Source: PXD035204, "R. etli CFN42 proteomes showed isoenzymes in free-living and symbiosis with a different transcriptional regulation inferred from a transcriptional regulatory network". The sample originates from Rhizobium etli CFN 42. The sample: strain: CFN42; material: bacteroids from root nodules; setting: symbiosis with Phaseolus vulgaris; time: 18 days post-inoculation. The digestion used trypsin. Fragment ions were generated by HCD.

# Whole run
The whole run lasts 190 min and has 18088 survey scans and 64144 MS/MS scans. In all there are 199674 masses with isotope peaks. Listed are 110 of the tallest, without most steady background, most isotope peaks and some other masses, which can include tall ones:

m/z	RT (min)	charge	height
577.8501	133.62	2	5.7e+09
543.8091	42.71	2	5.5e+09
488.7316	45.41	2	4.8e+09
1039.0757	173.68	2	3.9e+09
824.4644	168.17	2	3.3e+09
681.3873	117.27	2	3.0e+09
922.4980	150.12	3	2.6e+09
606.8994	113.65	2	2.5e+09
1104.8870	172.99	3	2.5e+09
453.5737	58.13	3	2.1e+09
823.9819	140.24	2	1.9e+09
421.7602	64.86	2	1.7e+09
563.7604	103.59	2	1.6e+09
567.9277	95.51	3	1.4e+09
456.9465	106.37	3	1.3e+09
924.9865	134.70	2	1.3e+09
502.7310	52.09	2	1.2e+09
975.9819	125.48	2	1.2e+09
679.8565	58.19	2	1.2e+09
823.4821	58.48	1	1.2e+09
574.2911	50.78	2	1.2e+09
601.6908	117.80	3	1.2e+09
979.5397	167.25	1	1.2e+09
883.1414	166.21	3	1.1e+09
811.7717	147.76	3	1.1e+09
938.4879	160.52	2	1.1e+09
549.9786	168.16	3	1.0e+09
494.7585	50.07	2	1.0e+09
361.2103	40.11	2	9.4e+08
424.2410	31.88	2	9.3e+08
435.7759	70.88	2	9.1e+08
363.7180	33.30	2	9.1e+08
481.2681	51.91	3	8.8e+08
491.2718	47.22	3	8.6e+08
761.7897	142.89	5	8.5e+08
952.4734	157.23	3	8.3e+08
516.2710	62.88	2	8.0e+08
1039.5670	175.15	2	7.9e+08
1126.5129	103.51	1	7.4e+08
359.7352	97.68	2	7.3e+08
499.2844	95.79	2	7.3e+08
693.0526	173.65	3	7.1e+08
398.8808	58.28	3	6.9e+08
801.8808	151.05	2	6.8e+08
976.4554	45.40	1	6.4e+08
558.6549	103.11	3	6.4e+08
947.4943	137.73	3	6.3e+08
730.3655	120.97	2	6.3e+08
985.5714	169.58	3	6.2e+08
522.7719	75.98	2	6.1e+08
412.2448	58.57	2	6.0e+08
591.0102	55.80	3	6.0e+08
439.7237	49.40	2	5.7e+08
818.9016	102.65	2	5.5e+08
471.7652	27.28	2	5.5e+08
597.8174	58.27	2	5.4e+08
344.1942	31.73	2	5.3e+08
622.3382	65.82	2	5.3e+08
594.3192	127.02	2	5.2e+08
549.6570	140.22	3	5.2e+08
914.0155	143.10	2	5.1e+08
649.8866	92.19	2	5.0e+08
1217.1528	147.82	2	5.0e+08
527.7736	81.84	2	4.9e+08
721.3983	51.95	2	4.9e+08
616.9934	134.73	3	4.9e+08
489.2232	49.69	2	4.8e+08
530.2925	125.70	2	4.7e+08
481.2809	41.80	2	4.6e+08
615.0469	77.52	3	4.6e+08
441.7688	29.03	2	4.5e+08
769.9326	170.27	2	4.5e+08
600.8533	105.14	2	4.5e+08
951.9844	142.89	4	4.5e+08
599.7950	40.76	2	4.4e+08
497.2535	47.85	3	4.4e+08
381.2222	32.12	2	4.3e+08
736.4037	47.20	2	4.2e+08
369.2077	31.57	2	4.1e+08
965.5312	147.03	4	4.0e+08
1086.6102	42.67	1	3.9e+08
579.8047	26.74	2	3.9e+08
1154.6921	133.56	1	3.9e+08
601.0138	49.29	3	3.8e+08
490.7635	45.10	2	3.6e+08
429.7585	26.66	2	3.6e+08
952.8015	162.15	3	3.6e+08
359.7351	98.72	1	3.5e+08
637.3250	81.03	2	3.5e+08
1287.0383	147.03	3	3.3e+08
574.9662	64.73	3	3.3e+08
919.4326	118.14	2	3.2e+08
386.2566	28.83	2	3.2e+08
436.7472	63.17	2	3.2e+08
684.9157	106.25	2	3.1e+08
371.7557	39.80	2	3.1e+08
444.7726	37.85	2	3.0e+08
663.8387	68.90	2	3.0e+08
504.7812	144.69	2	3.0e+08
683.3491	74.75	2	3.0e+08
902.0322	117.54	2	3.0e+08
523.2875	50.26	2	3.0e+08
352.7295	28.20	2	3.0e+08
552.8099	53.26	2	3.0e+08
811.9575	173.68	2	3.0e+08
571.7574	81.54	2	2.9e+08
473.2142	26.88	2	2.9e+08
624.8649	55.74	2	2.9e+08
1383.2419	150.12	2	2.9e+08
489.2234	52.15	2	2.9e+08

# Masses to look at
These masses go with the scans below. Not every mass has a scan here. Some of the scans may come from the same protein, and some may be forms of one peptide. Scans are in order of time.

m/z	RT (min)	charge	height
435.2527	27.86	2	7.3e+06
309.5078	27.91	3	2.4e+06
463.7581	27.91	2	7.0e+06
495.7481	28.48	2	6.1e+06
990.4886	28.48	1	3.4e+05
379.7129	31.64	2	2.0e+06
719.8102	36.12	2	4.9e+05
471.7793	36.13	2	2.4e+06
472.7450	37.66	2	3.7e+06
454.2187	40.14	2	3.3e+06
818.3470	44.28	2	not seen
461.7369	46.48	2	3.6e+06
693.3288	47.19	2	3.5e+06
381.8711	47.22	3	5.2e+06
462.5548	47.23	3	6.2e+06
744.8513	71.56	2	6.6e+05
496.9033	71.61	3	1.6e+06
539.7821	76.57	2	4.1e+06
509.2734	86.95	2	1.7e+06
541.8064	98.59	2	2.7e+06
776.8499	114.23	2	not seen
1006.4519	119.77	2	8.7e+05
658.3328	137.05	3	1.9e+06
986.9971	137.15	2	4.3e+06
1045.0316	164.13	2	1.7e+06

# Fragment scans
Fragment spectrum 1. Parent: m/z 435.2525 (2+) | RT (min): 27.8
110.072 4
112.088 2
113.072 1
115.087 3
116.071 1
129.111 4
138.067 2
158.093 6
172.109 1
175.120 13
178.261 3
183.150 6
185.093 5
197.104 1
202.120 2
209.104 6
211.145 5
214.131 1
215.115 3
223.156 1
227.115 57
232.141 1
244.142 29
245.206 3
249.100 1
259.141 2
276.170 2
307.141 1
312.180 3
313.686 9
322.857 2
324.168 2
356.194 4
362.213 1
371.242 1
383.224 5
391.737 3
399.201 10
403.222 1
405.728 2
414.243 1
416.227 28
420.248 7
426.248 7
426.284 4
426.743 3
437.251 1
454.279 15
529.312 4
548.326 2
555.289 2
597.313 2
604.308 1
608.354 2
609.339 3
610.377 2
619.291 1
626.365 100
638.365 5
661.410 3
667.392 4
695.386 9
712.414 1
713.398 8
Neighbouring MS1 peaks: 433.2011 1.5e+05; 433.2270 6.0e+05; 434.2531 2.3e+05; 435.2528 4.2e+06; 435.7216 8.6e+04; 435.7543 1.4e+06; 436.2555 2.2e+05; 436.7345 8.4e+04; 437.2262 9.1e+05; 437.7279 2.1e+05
Peak annotations: y1 +R at 175.120 | y2 +G at 232.141 | y4 +PS at 416.227 | y5 +L at 529.312 | y6 +P at 626.365 | y6²⁺ at 313.686 | y7²⁺ +R at 391.737 | b2 +SR at 244.142 | b4 +PL at 454.279 | b5²⁺ +P at 276.170 | b6 +S at 638.365 | b7 +G at 695.386 | y1-NH3 at 158.093 | y2-H2O at 214.131 | y2-NH3 at 215.115 | y4-NH3 at 399.201 | y6-H2O at 608.354 | y6-NH3 at 609.339 | y7-NH3²⁺ at 383.224 | b2-NH3 at 227.115 | b3-NH3 at 324.168 | b4-NH3 at 437.251 | a4 at 426.284 | a7 at 667.392 | parent-H2O²⁺ at 426.248 | parent-NH3²⁺ at 426.743 | int PL-CO at 183.150 | int PS at 185.093 | int PL at 211.145 | imm R-NH3 at 112.088
Proposed sequence: SRPLPSGR (99%)

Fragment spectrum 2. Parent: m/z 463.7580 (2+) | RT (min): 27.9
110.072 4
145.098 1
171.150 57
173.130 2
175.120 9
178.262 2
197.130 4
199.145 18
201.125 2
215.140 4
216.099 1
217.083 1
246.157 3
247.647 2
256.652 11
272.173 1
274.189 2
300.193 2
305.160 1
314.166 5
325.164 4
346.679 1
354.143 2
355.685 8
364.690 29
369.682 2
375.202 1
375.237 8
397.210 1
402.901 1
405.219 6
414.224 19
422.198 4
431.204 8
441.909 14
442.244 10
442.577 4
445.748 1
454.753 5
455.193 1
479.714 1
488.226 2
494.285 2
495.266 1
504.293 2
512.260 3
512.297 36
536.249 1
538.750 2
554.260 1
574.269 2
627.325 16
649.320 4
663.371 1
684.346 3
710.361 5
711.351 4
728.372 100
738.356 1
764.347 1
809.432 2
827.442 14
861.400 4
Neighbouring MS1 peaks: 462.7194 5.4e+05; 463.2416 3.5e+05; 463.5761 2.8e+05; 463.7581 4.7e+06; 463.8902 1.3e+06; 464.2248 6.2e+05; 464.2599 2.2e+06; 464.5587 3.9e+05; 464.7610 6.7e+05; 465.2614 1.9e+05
Peak annotations: y1 +R at 175.120 | y2 +V at 274.189 | y3 +T at 375.237 | y4 +H at 512.297 | y4²⁺ at 256.652 | y5 +D at 627.325 | y5²⁺ at 314.166 | y6 +T at 728.372 | y6²⁺ at 364.690 | y7 +V at 827.442 | y7²⁺ at 414.224 | b2 +VV at 199.145 | b3 +T at 300.193 | y4-H2O at 494.285 | y4-NH3 at 495.266 | y4-H2O²⁺ at 247.647 | y5-H2O²⁺ at 305.160 | y6-H2O at 710.361 | y6-NH3 at 711.351 | y6-H2O²⁺ at 355.685 | y7-H2O at 809.432 | y7-H2O²⁺ at 405.219 | b4-H2O at 397.210 | a2 at 171.150 | parent-H2O²⁺ at 454.753 | int VT-CO at 173.130 | int VT at 201.125 | int TD at 217.083 | int TDH at 354.143 | int TDHT at 455.193 | imm H at 110.072
Proposed sequence: VVTDHTVR (99%)
Probable co-eluting peptide: ELATNPDHHEAR [z=3] - y2 at 246.157 | y3 at 375.202 | y4 at 512.260 | y5 at 649.320 | y6 at 764.347 | y7 at 861.400

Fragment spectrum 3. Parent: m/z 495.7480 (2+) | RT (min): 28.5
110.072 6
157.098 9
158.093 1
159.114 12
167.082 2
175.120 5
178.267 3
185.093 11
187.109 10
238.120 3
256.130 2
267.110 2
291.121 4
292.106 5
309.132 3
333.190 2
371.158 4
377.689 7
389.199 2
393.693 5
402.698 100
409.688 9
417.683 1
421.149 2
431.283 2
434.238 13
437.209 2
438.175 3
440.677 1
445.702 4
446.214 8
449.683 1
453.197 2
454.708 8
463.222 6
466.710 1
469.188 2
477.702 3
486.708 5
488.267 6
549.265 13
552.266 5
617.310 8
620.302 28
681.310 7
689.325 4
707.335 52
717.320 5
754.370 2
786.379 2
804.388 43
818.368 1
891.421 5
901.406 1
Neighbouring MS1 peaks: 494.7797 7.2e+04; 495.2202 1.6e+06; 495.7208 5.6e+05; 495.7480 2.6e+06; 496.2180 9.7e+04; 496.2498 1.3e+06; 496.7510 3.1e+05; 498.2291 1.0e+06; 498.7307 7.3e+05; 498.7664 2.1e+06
Peak annotations: y1 +R at 175.120 | y3 +SA at 333.190 | y4 +T at 434.238 | y5 +D at 549.265 | y6 +A at 620.302 | y7 +S at 707.335 | y8 +P at 804.388 | y8²⁺ at 402.698 | y9 +S at 891.421 | y9²⁺ at 446.214 | b2 +VS at 187.109 | y1-NH3 at 158.093 | y7-H2O at 689.325 | y8-H2O at 786.379 | y8-H2O²⁺ at 393.693 | y9-H2O²⁺ at 437.209 | a2 at 159.114 | int SP-CO at 157.098 | int SP-H2O at 167.082 | int SP at 185.093 | int PSA-H2O at 238.120 | int PSA at 256.130 | int PSAD at 371.158
Proposed sequence: VSPSADTSAR (99%)
Probable co-eluting peptide: GNHEVM[Oxidation]MR [z=2] - b3 at 309.132 | b4 at 438.175 | y3 at 453.197 | y4 at 552.266 | y5 at 681.310 | y6 at 818.368

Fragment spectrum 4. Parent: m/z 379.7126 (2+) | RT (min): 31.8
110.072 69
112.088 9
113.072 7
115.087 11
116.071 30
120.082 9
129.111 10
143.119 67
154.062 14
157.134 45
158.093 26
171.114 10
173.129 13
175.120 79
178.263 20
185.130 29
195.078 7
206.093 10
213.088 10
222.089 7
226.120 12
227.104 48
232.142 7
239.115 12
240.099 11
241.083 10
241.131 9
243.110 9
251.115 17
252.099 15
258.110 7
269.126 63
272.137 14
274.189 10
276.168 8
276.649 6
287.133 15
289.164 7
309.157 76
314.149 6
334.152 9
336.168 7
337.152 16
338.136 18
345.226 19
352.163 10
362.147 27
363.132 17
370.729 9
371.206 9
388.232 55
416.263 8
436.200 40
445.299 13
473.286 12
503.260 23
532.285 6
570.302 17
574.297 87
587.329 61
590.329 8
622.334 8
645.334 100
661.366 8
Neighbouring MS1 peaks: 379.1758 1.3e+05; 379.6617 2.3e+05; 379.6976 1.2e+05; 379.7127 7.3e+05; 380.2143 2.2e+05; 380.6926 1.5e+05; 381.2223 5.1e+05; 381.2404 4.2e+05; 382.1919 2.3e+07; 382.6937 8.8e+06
Peak annotations: y1 +R at 175.120 | y2 +N at 289.164 | y3 +V at 388.232 | y4 +D at 503.260 | y5 +A at 574.297 | y6 +A at 645.334 | b2 +IA at 185.130 | y1-NH3 at 158.093 | y2-NH3 at 272.137 | y3-NH3 at 371.206 | a2 at 157.134 | int AAD at 258.110 | imm R-NH3 at 112.088
Proposed sequence: IAADVNR (95%)

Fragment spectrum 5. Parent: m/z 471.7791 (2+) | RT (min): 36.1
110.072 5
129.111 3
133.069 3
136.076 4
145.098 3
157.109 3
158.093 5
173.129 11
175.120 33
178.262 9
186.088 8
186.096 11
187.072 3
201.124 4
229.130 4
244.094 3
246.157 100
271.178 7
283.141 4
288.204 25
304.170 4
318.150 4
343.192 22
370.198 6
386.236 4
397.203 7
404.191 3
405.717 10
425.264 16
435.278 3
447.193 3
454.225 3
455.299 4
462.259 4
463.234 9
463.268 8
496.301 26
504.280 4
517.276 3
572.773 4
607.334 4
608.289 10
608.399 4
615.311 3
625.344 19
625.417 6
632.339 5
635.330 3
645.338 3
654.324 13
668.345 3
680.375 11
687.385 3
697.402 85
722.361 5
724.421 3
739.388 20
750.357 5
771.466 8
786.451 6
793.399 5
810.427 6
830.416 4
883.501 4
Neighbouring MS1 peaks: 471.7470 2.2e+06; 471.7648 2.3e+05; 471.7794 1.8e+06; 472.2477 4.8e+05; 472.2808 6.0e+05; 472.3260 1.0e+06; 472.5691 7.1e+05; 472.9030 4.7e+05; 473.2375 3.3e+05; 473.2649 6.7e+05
Peak annotations: y1 +R at 175.120 | y2 +A at 246.157 | y6 at 687.385 | y7 +V at 786.451 | b6 at 697.402 | y1-H2O at 157.109 | y1-NH3 at 158.093 | y2-NH3 at 229.130 | b6-NH3 at 680.375 | parent-NH3²⁺ at 463.268 | int DA at 187.072
Proposed sequence: RVINVDAR (98%)

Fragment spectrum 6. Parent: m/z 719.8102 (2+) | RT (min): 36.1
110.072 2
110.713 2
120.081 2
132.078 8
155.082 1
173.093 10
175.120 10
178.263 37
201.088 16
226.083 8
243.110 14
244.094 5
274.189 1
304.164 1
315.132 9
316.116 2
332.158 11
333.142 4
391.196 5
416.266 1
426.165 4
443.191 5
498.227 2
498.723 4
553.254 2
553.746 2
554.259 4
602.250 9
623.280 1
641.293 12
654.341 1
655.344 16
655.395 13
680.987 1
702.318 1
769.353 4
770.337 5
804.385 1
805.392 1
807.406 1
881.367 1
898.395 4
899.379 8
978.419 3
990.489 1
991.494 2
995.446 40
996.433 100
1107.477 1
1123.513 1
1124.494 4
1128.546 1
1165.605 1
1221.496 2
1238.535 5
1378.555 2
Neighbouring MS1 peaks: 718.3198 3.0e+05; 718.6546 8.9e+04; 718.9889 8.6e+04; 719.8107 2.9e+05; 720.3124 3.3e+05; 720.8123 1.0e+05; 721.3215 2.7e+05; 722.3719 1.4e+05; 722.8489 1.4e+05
Peak annotations: y1 +R at 175.120 | y2 +E at 304.164 | y3 +S at 391.196 | y4 +Y at 554.259 | y5 +S at 641.293 | y6 +Q[Deamidated] at 770.337 | y7 +E at 899.379 | y8 +P at 996.433 | y8²⁺ at 498.723 | y9 +Q at 1124.494 | y10 +N at 1238.535 | b2 +AE at 201.088 | b3 +N at 315.132 | b4 +Q at 443.191 | y5-H2O at 623.280 | y7-H2O at 881.367 | y8-H2O at 978.419 | y9-H2O²⁺ at 553.746 | b4-NH3 at 426.165 | a2 at 173.093 | int EN-H2O at 226.083 | int NQ at 243.110 | int EN at 244.094
Proposed sequence: AENQPEQ[Deamidated]SYSER (95%)

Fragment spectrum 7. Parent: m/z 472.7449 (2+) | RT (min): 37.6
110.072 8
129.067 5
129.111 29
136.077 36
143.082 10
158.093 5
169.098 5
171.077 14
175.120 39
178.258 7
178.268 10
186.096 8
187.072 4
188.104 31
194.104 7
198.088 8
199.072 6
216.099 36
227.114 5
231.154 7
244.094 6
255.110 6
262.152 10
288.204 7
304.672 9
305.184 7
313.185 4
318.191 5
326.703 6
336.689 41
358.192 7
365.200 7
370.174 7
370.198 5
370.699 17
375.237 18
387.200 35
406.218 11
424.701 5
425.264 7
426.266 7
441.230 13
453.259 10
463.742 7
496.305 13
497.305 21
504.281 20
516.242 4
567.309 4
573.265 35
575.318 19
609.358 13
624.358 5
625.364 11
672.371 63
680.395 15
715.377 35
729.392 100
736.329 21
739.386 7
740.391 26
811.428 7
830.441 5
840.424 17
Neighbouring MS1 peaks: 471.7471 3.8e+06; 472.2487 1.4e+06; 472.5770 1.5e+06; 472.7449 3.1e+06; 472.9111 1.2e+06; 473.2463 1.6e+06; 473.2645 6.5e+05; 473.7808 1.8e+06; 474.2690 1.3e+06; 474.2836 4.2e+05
Peak annotations: y1 +R at 175.120 | y2 +S at 262.152 | y3 +L at 375.237 | y4 +E at 504.281 | y5 +A at 575.318 | y6 +P at 672.371 | y6²⁺ at 336.689 | y7 +G at 729.392 | y7²⁺ at 365.200 | y8 +T at 830.441 | b2 +NT at 216.099 | b4 +GP at 370.174 | y1-NH3 at 158.093 | b2-H2O at 198.088 | b2-NH3 at 199.072 | b3-H2O at 255.110 | a2 at 188.104 | parent-H2O²⁺ at 463.742 | int PA at 169.098
Proposed sequence: NTGPAELSR (99%)

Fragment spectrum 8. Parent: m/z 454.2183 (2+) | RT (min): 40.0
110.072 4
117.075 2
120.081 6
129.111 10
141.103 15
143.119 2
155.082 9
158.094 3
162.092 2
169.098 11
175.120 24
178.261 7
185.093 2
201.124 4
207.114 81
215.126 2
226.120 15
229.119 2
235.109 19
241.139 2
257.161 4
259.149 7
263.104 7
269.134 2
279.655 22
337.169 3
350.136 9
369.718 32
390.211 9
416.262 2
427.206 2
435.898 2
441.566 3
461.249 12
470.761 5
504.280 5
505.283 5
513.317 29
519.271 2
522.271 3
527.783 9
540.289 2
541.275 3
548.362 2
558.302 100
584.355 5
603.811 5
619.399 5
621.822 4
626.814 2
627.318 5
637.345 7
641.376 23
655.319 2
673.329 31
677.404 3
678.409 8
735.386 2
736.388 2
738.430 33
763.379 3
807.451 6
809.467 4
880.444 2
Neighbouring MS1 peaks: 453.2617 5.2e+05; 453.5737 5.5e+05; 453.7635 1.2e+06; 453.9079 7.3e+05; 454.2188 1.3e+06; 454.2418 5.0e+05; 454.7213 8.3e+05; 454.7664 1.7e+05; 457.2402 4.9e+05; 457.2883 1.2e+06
Peak annotations: y1 +R at 175.120 | y3 +SQ at 390.211 | y4 +A at 461.249 | y5 +P at 558.302 | y5²⁺ at 279.655 | y6 +D at 673.329 | y6²⁺ at 337.169 | b2 +SF at 235.109 | b3 +D at 350.136 | y1-NH3 at 158.094 | y5-H2O at 540.289 | y5-NH3 at 541.275 | y6-H2O at 655.319 | a2 at 207.114 | int PA-CO at 141.103 | int PA at 169.098 | int FD at 263.104 | imm F at 120.081
Proposed sequence: SFDPASQR (99%)

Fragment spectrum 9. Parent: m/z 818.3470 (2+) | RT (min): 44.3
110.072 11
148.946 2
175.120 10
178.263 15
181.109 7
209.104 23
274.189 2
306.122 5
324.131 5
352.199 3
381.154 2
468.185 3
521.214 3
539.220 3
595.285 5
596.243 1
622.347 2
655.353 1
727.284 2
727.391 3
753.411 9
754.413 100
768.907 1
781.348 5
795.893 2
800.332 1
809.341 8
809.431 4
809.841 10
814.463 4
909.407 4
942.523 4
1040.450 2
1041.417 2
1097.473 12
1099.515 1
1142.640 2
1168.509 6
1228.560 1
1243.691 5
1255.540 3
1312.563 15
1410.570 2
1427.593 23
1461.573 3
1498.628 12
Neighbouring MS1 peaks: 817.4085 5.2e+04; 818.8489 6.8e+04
Peak annotations: y1 +R at 175.120 | y5 at 595.285 | y7 +GE at 781.348 | y8 +Q at 909.407 | y9 +M at 1040.450 | y10 +G at 1097.473 | y11 +A at 1168.509 | y12 +S at 1255.540 | y13 +G at 1312.563 | y14 +D at 1427.593 | y15 +A at 1498.628 | b2 +HA at 209.104 | b3 +D at 324.131 | b4 +G at 381.154 | b5 +S at 468.185 | b6 +A at 539.220 | b7 +G at 596.243 | b8 +M at 727.284 | b11 +QGE at 1041.417 | b11²⁺ at 521.214 | b15 at 1461.573 | y14-NH3 at 1410.570 | b3-H2O at 306.122 | a2 at 181.109 | parent-H2O²⁺ at 809.341 | parent-NH3²⁺ at 809.841 | imm H at 110.072
Proposed sequence: HADGSAGMQGEGTFDR (99%)

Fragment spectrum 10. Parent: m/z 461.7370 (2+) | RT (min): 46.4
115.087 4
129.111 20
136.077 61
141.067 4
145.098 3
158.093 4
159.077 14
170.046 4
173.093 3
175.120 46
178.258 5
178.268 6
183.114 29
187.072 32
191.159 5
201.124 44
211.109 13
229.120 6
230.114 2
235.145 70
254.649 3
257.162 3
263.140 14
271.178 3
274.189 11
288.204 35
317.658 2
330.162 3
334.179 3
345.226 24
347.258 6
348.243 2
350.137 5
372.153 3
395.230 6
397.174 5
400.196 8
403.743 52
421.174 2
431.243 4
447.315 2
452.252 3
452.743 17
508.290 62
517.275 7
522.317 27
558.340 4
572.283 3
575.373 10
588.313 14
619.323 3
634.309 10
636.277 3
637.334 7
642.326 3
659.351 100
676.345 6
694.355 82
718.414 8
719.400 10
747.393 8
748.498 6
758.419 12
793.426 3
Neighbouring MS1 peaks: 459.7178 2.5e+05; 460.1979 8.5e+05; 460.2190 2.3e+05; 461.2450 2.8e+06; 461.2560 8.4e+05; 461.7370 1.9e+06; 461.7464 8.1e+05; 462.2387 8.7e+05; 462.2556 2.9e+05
Peak annotations: y1 +R at 175.120 | y2 +V at 274.189 | y3 +A at 345.226 | y4 +Y at 508.290 | y4²⁺ at 254.649 | y5 +E at 637.334 | y6 +G at 694.355 | y7 +V at 793.426 | b2 +EV at 229.120 | y1-NH3 at 158.093 | y2-NH3 at 257.162 | y5-H2O at 619.323 | y6-H2O at 676.345 | b2-H2O at 211.109 | b4-H2O at 397.174 | a2 at 201.124 | int GEY at 350.137 | int GEYA at 421.174 | imm Y at 136.077
Proposed sequence: EVGEYAVR (99%)
Probable co-eluting peptide: YVAANDLR [z=2] - b2 at 263.140 | y2 at 288.204 | b3 at 334.179 | y4 at 517.275 | y5 at 588.313 | y6 at 659.351 | y7 at 758.419

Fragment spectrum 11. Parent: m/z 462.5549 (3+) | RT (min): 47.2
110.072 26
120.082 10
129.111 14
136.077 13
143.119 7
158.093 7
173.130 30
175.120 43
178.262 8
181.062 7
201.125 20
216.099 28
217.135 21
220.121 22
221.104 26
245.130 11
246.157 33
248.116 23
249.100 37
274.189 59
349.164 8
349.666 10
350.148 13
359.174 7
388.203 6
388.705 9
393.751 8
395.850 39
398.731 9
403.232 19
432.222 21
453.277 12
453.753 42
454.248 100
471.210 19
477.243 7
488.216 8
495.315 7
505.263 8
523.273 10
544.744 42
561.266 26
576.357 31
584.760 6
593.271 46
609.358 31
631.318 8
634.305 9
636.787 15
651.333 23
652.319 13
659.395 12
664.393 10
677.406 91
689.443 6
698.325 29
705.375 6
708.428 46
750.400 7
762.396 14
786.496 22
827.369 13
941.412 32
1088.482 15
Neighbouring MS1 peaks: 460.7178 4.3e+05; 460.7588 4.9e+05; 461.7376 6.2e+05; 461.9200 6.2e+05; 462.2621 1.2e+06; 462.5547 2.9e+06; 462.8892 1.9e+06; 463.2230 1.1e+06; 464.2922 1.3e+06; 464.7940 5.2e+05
Peak annotations: y1 +R at 175.120 | y2 +A at 246.157 | y4 +GE at 432.222 | y5 +E at 561.266 | y6 +H at 698.325 | y6²⁺ at 349.666 | y7 +E at 827.369 | y8 +N at 941.412 | y8²⁺ at 471.210 | y9 +F at 1088.482 | y9²⁺ at 544.744 | y10²⁺ +P at 593.271 | y10³⁺ at 395.850 | y11²⁺ +S at 636.787 | b2 +IS at 201.125 | y1-NH3 at 158.093 | y10-NH3²⁺ at 584.760 | a2 at 173.130 | int PFN at 359.174 | int PFNE at 488.216 | imm H at 110.072 | imm F at 120.082
Proposed sequence: ISPFNEHEGEAR (99%)

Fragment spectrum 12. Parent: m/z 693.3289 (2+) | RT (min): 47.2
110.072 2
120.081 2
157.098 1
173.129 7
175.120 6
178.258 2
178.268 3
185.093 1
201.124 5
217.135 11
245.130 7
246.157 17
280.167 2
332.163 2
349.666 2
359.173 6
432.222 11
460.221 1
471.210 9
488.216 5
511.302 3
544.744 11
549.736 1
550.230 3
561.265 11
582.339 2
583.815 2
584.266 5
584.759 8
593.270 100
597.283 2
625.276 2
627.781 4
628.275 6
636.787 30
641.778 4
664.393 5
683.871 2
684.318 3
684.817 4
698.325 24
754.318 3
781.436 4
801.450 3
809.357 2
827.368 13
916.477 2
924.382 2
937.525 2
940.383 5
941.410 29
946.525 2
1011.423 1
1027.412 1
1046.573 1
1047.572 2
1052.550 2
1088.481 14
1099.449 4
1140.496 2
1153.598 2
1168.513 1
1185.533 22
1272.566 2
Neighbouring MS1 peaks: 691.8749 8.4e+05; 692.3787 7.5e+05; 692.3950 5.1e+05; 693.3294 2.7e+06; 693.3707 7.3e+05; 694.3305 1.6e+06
The same neutral mass as scan 11, at another charge and at about the same time. Shared peaks include scan 11's y6²⁺, y7, y8, y8²⁺, y9, y9²⁺, y10²⁺ and y11²⁺.
Peak annotations: y1 +R at 175.120 | y2 +A at 246.157 | y4 +GE at 432.222 | y5 +E at 561.265 | y6 +H at 698.325 | y6²⁺ at 349.666 | y7 +E at 827.368 | y8 +N at 941.410 | y8²⁺ at 471.210 | y9 +F at 1088.481 | y9²⁺ at 544.744 | y10 +P at 1185.533 | y10²⁺ at 593.270 | y11 +S at 1272.566 | y11²⁺ at 636.787 | b2 +IS at 201.124 | b10 at 1140.496 | y7-H2O at 809.357 | y8-NH3 at 924.382 | y10-NH3 at 1168.513 | y10-H2O²⁺ at 584.266 | y10-NH3²⁺ at 584.759 | y11-H2O²⁺ at 627.781 | y11-NH3²⁺ at 628.275 | b3-H2O at 280.167 | a2 at 173.129 | parent-H2O²⁺ at 684.318 | parent-NH3²⁺ at 684.817 | int SP-CO at 157.098 | int SP at 185.093 | int PF-CO at 217.135 | int PF at 245.130 | int SPF at 332.163 | int PFN at 359.173 | int PFNE at 488.216 | int PFNEH at 625.276 | int PFNEHE at 754.318 | imm H at 110.072 | imm F at 120.081
Proposed sequence: ISPFNEHEGEAR (99%)

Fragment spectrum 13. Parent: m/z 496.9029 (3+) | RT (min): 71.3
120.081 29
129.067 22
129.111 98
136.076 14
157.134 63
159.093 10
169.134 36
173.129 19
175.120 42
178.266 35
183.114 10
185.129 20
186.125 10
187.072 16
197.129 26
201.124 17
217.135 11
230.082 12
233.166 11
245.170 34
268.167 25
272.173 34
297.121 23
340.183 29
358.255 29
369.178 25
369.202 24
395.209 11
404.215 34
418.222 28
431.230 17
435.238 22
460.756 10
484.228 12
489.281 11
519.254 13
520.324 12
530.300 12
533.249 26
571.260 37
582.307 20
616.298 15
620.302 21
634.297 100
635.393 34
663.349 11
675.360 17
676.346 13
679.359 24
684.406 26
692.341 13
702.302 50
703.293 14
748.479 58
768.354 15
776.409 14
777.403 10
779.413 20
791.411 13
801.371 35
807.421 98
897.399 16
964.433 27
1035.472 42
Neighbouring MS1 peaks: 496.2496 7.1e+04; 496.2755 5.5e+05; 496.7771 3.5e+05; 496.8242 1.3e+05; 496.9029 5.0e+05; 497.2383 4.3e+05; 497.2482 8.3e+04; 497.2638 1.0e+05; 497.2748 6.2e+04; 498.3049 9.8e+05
Peak annotations: y1 +R at 175.120 | y3 +GH at 369.202 | y4 +D at 484.228 | y5 +S at 571.260 | y6 +M at 702.302 | y7 +V at 801.371 | y8 +Y at 964.433 | y9 +A at 1035.472 | y11²⁺ +PV at 616.298 | b2 +AG at 129.067 | imm Y at 136.076
Proposed sequence: AGEPVAYVMSDGHR (99%)

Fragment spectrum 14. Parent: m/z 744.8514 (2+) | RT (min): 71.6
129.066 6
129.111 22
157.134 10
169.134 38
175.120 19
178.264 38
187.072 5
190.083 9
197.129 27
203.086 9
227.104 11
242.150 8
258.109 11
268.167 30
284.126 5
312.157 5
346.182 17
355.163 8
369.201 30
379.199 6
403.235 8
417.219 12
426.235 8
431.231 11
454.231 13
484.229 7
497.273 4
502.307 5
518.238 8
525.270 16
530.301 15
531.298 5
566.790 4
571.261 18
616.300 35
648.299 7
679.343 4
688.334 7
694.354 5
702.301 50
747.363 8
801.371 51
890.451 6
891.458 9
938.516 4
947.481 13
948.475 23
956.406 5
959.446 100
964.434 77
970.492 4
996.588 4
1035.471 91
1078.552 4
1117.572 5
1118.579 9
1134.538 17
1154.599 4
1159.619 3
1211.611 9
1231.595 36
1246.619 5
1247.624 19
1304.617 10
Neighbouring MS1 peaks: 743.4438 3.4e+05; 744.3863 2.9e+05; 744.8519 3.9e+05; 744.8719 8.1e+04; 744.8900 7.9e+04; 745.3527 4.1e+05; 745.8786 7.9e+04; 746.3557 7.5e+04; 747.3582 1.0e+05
Same neutral mass as scan 13, in a different charge state and at about the same time. Shared peaks include that scan's y3, y4, y5, y6, y7, y8, y9 and y11²⁺.
Peak annotations: y1 +R at 175.120 | y3 +GH at 369.201 | y4 +D at 484.229 | y5 +S at 571.261 | y6 +M at 702.301 | y7 +V at 801.371 | y8 +Y at 964.434 | y9 +A at 1035.471 | y9²⁺ at 518.238 | y10 +V at 1134.538 | y11 +P at 1231.595 | y11²⁺ at 616.300 | b2 +AG at 129.066 | b3 +E at 258.109 | b4 +P at 355.163 | b5 +V at 454.231 | b6 +A at 525.270 | b7 +Y at 688.334 | a5 at 426.235 | a6 at 497.273 | int PV-CO at 169.134 | int GE at 187.072 | int PV at 197.129 | int EP at 227.104 | int PVA at 268.167 | int GEP at 284.126 | int PVAY at 431.231 | int PVAYV at 530.301
Proposed sequence: AGEPVAYVMSDGHR (99%)

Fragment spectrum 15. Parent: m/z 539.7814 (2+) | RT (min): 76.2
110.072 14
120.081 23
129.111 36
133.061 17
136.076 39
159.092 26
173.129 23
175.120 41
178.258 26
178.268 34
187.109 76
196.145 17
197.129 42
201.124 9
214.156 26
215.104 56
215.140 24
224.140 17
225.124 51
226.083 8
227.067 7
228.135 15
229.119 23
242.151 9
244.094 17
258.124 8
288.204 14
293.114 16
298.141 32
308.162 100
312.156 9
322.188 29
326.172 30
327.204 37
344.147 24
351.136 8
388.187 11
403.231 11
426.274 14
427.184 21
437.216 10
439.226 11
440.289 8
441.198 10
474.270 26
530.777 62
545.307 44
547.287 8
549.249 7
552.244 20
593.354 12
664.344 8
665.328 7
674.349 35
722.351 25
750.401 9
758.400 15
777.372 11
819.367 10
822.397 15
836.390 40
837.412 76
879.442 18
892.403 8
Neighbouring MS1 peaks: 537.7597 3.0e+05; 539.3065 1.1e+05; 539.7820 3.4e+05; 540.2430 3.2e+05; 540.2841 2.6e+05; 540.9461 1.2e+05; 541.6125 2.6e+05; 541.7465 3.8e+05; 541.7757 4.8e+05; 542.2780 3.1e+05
Peak annotations: y1 +R at 175.120 | y3 +LD at 403.231 | y4 +A at 474.270 | y5 +A at 545.307 | y6 +E at 674.349 | y7 +Y at 837.412 | b2 +QL at 242.151 | b2-H2O at 224.140 | b2-NH3 at 225.124 | b3-NH3 at 388.187 | a2 at 214.156 | parent-H2O²⁺ at 530.777 | imm Y at 136.076
Proposed sequence: QLYEAALDR (99%)

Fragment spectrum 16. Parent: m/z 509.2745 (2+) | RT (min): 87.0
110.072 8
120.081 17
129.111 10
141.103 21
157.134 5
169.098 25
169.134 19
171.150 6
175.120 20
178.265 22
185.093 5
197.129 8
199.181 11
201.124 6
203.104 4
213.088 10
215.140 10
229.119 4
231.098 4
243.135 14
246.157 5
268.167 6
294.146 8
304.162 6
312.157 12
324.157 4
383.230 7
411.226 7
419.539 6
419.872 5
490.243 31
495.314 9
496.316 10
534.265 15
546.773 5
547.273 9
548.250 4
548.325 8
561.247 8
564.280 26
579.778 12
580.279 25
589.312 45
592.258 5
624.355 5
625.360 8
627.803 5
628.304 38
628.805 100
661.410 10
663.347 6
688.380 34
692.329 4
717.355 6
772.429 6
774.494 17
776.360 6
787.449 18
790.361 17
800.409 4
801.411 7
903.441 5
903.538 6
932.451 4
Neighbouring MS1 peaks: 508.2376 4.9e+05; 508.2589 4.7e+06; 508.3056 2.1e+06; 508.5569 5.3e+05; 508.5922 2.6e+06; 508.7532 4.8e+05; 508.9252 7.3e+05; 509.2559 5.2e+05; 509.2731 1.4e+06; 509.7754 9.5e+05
Peak annotations: y1 +R at 175.120 | y2 +E at 304.162 | y3 +W at 490.243 | y4 +V at 589.312 | y5 +V at 688.380 | y6 +V at 787.449 | b2 +ET at 231.098 | b2-H2O at 213.088 | b3-H2O at 312.157 | b4-H2O at 411.226 | a2 at 203.104
Proposed sequence: ETVVVWER (99%)
Probable co-eluting peptide: APVPPEMHVPERY [z=3] - b2 at 169.098 | b3 at 268.167 | y4 at 564.280 | y5 at 663.347 | y6 at 800.409

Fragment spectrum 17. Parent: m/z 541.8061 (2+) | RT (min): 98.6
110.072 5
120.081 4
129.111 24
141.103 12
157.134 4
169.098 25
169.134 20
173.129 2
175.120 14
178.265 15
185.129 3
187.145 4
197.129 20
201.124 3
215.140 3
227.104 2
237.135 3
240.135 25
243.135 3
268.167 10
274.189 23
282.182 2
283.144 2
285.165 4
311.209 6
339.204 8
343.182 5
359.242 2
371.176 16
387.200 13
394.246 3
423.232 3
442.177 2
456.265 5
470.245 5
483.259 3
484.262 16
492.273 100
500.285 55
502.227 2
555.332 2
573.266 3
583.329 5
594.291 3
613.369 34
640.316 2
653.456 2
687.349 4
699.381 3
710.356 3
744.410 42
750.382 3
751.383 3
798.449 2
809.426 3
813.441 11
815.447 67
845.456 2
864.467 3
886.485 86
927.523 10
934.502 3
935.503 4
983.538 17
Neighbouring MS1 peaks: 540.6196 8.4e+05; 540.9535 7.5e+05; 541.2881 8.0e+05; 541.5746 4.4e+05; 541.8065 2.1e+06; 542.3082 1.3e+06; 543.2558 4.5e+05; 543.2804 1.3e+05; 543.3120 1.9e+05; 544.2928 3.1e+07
Peak annotations: y1 +R at 175.120 | y2 +V at 274.189 | y4 +PE at 500.285 | y5 +L at 613.369 | y6 +M at 744.410 | y7 +A at 815.447 | y8 +A at 886.485 | y9 +P at 983.538 | y9²⁺ at 492.273 | b2 +VP at 197.129 | b3 +A at 268.167 | b4 +A at 339.204 | b5 +M at 470.245 | b6 +L at 583.329 | b8 +PE at 809.426 | y4-NH3 at 483.259 | a2 at 169.134 | a4 at 311.209 | a6 at 555.332 | int PA-CO at 141.103 | int PA at 169.098 | int PE at 227.104 | int PAA at 240.135 | int PAAM at 371.176 | int PAAML at 484.262
Proposed sequence: VPAAMLPEVR (99%)

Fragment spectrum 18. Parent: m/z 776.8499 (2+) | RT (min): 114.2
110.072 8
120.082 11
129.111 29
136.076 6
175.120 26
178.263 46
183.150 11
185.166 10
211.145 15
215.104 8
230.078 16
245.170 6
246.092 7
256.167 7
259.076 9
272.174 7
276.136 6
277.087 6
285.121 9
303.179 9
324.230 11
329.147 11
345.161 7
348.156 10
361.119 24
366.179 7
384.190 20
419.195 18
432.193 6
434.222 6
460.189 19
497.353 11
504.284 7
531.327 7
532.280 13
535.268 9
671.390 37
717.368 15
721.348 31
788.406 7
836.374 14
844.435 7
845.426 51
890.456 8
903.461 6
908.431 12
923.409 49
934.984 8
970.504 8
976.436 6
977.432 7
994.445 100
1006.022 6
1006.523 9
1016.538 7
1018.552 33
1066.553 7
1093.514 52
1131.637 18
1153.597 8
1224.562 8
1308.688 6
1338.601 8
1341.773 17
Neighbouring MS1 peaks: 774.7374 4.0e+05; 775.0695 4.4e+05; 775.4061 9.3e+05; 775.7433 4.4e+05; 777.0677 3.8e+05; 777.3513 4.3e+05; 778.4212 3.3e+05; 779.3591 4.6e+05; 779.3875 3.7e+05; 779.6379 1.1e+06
Peak annotations: y1 +R at 175.120 | y2 +Q at 303.179 | y3 +M at 434.222 | y4 +T at 535.268 | y5 +W at 721.348 | y6 +D at 836.374 | y7 +S at 923.409 | y8 +A at 994.445 | y9 +V at 1093.514 | y10 +M at 1224.562 | y12 +GG at 1338.601 | b2 +VD at 215.104 | b4 +GG at 329.147 | b5 +M at 460.189 | y8-H2O at 976.436 | a5 at 432.193 | int DGG at 230.078 | int GGM at 246.092 | int GGMV at 345.161 | int DGGM at 361.119 | y8-H2O+i at 977.432
Proposed sequence: VDGGMVASDWTMQR (99%)

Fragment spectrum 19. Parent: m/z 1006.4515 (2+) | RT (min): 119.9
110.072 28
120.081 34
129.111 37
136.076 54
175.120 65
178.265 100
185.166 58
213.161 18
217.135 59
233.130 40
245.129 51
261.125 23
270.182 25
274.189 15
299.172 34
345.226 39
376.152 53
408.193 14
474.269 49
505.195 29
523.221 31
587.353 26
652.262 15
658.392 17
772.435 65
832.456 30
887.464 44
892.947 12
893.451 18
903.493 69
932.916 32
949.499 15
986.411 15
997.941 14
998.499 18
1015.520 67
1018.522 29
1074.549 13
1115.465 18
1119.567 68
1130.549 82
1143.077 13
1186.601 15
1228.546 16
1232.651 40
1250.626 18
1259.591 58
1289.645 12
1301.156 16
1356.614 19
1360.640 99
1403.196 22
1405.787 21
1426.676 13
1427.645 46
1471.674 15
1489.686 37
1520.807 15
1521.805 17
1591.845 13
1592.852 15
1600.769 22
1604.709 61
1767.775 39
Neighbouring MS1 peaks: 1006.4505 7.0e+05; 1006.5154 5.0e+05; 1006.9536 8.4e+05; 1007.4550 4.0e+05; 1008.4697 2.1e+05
Peak annotations: y1 +R at 175.120 | y2 +V at 274.189 | y3 +A at 345.226 | y4 +E at 474.269 | y5 +I at 587.353 | y6 +A at 658.392 | y7 +N at 772.435 | y8 +D at 887.464 | y9 +Q at 1015.520 | y10 +D at 1130.549 | y11 +E at 1259.591 | y12 +T at 1360.640 | y13 +E at 1489.686 | y14 +D at 1604.709 | y15 +Y at 1767.775 | y16²⁺ +P at 932.916 | b2 +FP at 245.129 | b3 +Y at 408.193 | b4 +D at 523.221 | b5 +E at 652.262 | y9-NH3 at 998.499 | y13-H2O at 1471.674 | a2 at 217.135 | parent-NH3²⁺ at 997.941 | int PY-CO at 233.130 | int PY at 261.125 | int NAI at 299.172 | int PYD at 376.152 | int PYDE at 505.195 | imm F at 120.081 | imm Y at 136.076
Proposed sequence: FPYDETEDQDNAIEAVR (99%)

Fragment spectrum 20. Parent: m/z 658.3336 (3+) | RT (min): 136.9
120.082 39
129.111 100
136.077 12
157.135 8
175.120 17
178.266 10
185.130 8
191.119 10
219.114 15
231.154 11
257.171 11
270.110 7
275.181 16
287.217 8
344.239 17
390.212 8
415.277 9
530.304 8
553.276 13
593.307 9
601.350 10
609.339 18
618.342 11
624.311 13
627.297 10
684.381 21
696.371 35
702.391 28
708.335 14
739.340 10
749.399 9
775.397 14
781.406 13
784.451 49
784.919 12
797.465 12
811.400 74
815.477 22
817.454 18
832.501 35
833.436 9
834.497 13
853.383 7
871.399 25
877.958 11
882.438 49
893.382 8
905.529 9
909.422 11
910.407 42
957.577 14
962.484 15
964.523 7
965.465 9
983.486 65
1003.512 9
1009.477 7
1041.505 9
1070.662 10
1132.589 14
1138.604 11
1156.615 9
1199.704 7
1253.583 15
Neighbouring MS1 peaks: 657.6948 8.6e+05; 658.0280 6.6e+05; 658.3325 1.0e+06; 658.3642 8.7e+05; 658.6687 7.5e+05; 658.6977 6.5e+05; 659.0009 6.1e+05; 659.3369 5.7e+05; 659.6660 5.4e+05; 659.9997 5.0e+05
Peak annotations: y1 +R at 175.120 | y5 at 593.307 | y6 +D at 708.335 | y7 +Y at 871.399 | y9 +GL at 1041.505 | y11 +PD at 1253.583 | y11²⁺ at 627.297 | b8 at 817.454 | y7-H2O at 853.383 | b6-H2O at 601.350 | b7-H2O at 702.391 | imm F at 120.082 | imm Y at 136.077
Proposed sequence: HAPVLTTPDGLYDEFAAR (90%)

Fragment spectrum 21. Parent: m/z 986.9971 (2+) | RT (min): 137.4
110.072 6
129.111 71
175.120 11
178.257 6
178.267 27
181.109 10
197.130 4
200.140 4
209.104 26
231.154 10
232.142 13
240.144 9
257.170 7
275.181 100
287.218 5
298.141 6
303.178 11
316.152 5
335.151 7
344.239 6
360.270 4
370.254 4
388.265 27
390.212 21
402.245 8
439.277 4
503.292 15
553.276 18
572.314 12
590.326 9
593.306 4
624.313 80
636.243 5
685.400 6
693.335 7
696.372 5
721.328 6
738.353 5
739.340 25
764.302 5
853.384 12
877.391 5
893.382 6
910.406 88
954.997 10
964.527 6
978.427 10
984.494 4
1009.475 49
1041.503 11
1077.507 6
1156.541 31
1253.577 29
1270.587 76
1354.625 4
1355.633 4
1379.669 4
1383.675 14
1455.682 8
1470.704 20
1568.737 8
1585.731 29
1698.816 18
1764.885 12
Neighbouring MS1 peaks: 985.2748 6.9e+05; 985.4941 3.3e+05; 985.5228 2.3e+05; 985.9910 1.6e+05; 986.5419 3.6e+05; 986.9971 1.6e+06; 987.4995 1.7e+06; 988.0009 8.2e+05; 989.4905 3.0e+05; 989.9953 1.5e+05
The same neutral mass as scan 20, in a different charge state and at about the same time. Recurring here: scan 20's y1, y5, y9 and y11.
Peak annotations: y1 +R at 175.120 | y5 at 593.306 | y8 +LYD at 984.494 | y9 +G at 1041.503 | y10 +D at 1156.541 | y11 +P at 1253.577 | y12 +T at 1354.625 | y13 +T at 1455.682 | y16 +PVL at 1764.885 | b2 +HA at 209.104 | y7-H2O at 853.384 | a2 at 181.109 | imm H at 110.072 | y12+i at 1355.633
Proposed sequence: HAPVLTTPDGLYDEFAAR (99%)

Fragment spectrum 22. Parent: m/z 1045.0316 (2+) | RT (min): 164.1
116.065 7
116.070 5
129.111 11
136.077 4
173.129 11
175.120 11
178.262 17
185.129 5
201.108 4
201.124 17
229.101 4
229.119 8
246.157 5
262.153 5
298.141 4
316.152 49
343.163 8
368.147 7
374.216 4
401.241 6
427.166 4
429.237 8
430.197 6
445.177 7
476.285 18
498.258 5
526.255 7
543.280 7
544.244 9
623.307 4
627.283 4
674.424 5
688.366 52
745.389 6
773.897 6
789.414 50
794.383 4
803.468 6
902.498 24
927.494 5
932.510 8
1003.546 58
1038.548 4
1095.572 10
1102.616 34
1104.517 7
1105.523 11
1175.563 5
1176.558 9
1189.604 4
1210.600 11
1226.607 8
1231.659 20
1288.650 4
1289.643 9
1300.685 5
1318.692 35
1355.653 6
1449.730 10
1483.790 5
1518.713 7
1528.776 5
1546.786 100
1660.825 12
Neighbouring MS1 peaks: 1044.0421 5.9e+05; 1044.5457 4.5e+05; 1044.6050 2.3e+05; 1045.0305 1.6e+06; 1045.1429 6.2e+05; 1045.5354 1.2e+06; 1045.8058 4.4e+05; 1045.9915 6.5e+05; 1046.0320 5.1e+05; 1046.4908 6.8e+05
Peak annotations: y1 +R at 175.120 | y2 +S at 262.153 | y4 +TI at 476.285 | y6 +PD at 688.366 | y7 +T at 789.414 | y8 +L at 902.498 | y9 +T at 1003.546 | y10 +V at 1102.616 | y11 +E at 1231.659 | y12 +S at 1318.692 | y13 +M at 1449.730 | y14 +P at 1546.786 | y14²⁺ at 773.897 | y15 +N at 1660.825 | b2 +SL at 201.124 | b3 +D at 316.152 | b4 +L at 429.237 | b5 +N at 543.280 | y12-H2O at 1300.685 | y14-H2O at 1528.776 | b3-H2O at 298.141 | b5-NH3 at 526.255 | b6-NH3 at 623.307 | a2 at 173.129 | a4 at 401.241 | int PM-CO at 201.108 | int PM at 229.101 | int LD at 229.119 | int DLN at 343.163 | int PMSE at 445.177 | int PMSEV at 544.244
Proposed sequence: SLDLNPMSEVTLTPDTISR (99%)

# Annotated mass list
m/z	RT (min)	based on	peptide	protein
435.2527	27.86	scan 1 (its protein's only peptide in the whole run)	SRPLPSGR	ubiA (rests on one peptide)
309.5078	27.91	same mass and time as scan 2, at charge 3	VVTDHTVR	mfd
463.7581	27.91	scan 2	VVTDHTVR	mfd
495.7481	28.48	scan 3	VSPSADTSAR	mfd
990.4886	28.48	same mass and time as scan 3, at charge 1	VSPSADTSAR	mfd
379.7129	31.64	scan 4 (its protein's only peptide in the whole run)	IAADVNR	Hypothetical conserved protein (Q2K7X4) (rests on one peptide)
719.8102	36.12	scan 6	AENQPEQ[Deamidated]SYSER	Probable transcriptional regulator protein, CarD family (Q2K317)
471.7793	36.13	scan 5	RVINVDAR	mfd
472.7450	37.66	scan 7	NTGPAELSR	glpKch2
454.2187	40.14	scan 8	SFDPASQR	mfd
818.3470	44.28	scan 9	HADGSAGMQGEGTFDR	pcm2
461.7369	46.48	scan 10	EVGEYAVR	mfd
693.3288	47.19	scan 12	ISPFNEHEGEAR	mfd
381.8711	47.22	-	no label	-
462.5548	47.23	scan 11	ISPFNEHEGEAR	mfd
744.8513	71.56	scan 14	AGEPVAYVMSDGHR	mfd
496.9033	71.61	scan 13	AGEPVAYVMSDGHR	mfd
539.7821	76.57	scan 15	QLYEAALDR	Probable transcriptional regulator protein, CarD family (Q2K317)
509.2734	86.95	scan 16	ETVVVWER	glpKch2
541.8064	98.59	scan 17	VPAAMLPEVR	glpKch2
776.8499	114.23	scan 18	VDGGMVASDWTMQR	glpKch2
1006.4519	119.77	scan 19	FPYDETEDQDNAIEAVR	mfd
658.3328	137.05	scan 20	HAPVLTTPDGLYDEFAAR	mfd
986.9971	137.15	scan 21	HAPVLTTPDGLYDEFAAR	mfd
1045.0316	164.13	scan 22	SLDLNPMSEVTLTPDTISR	mfd

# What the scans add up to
- Scans 2, 3, 5, 8, 10, 11, 12, 13, 14, 19, 20, 21 and 22: 10 peptides of Transcription-repair-coupling factor (mfd, Q2K8F7). These scans cover residues 37-50, 81-90, 162-169, 198-205, 212-230, 284-291, 352-371 and 602-636 of its 1167 residues.
- Scans 6 and 15: 2 peptides of Probable transcriptional regulator protein, CarD family (RHE_CH04025, Q2K317). These scans cover residues 126-146 of its 190 residues.
- Scans 7, 16, 17 and 18: 4 peptides of Glycerol kinase (glpKch2, Q2K5J8). These scans cover residues 83-90, 208-217, 368-376 and 408-421 of its 497 residues.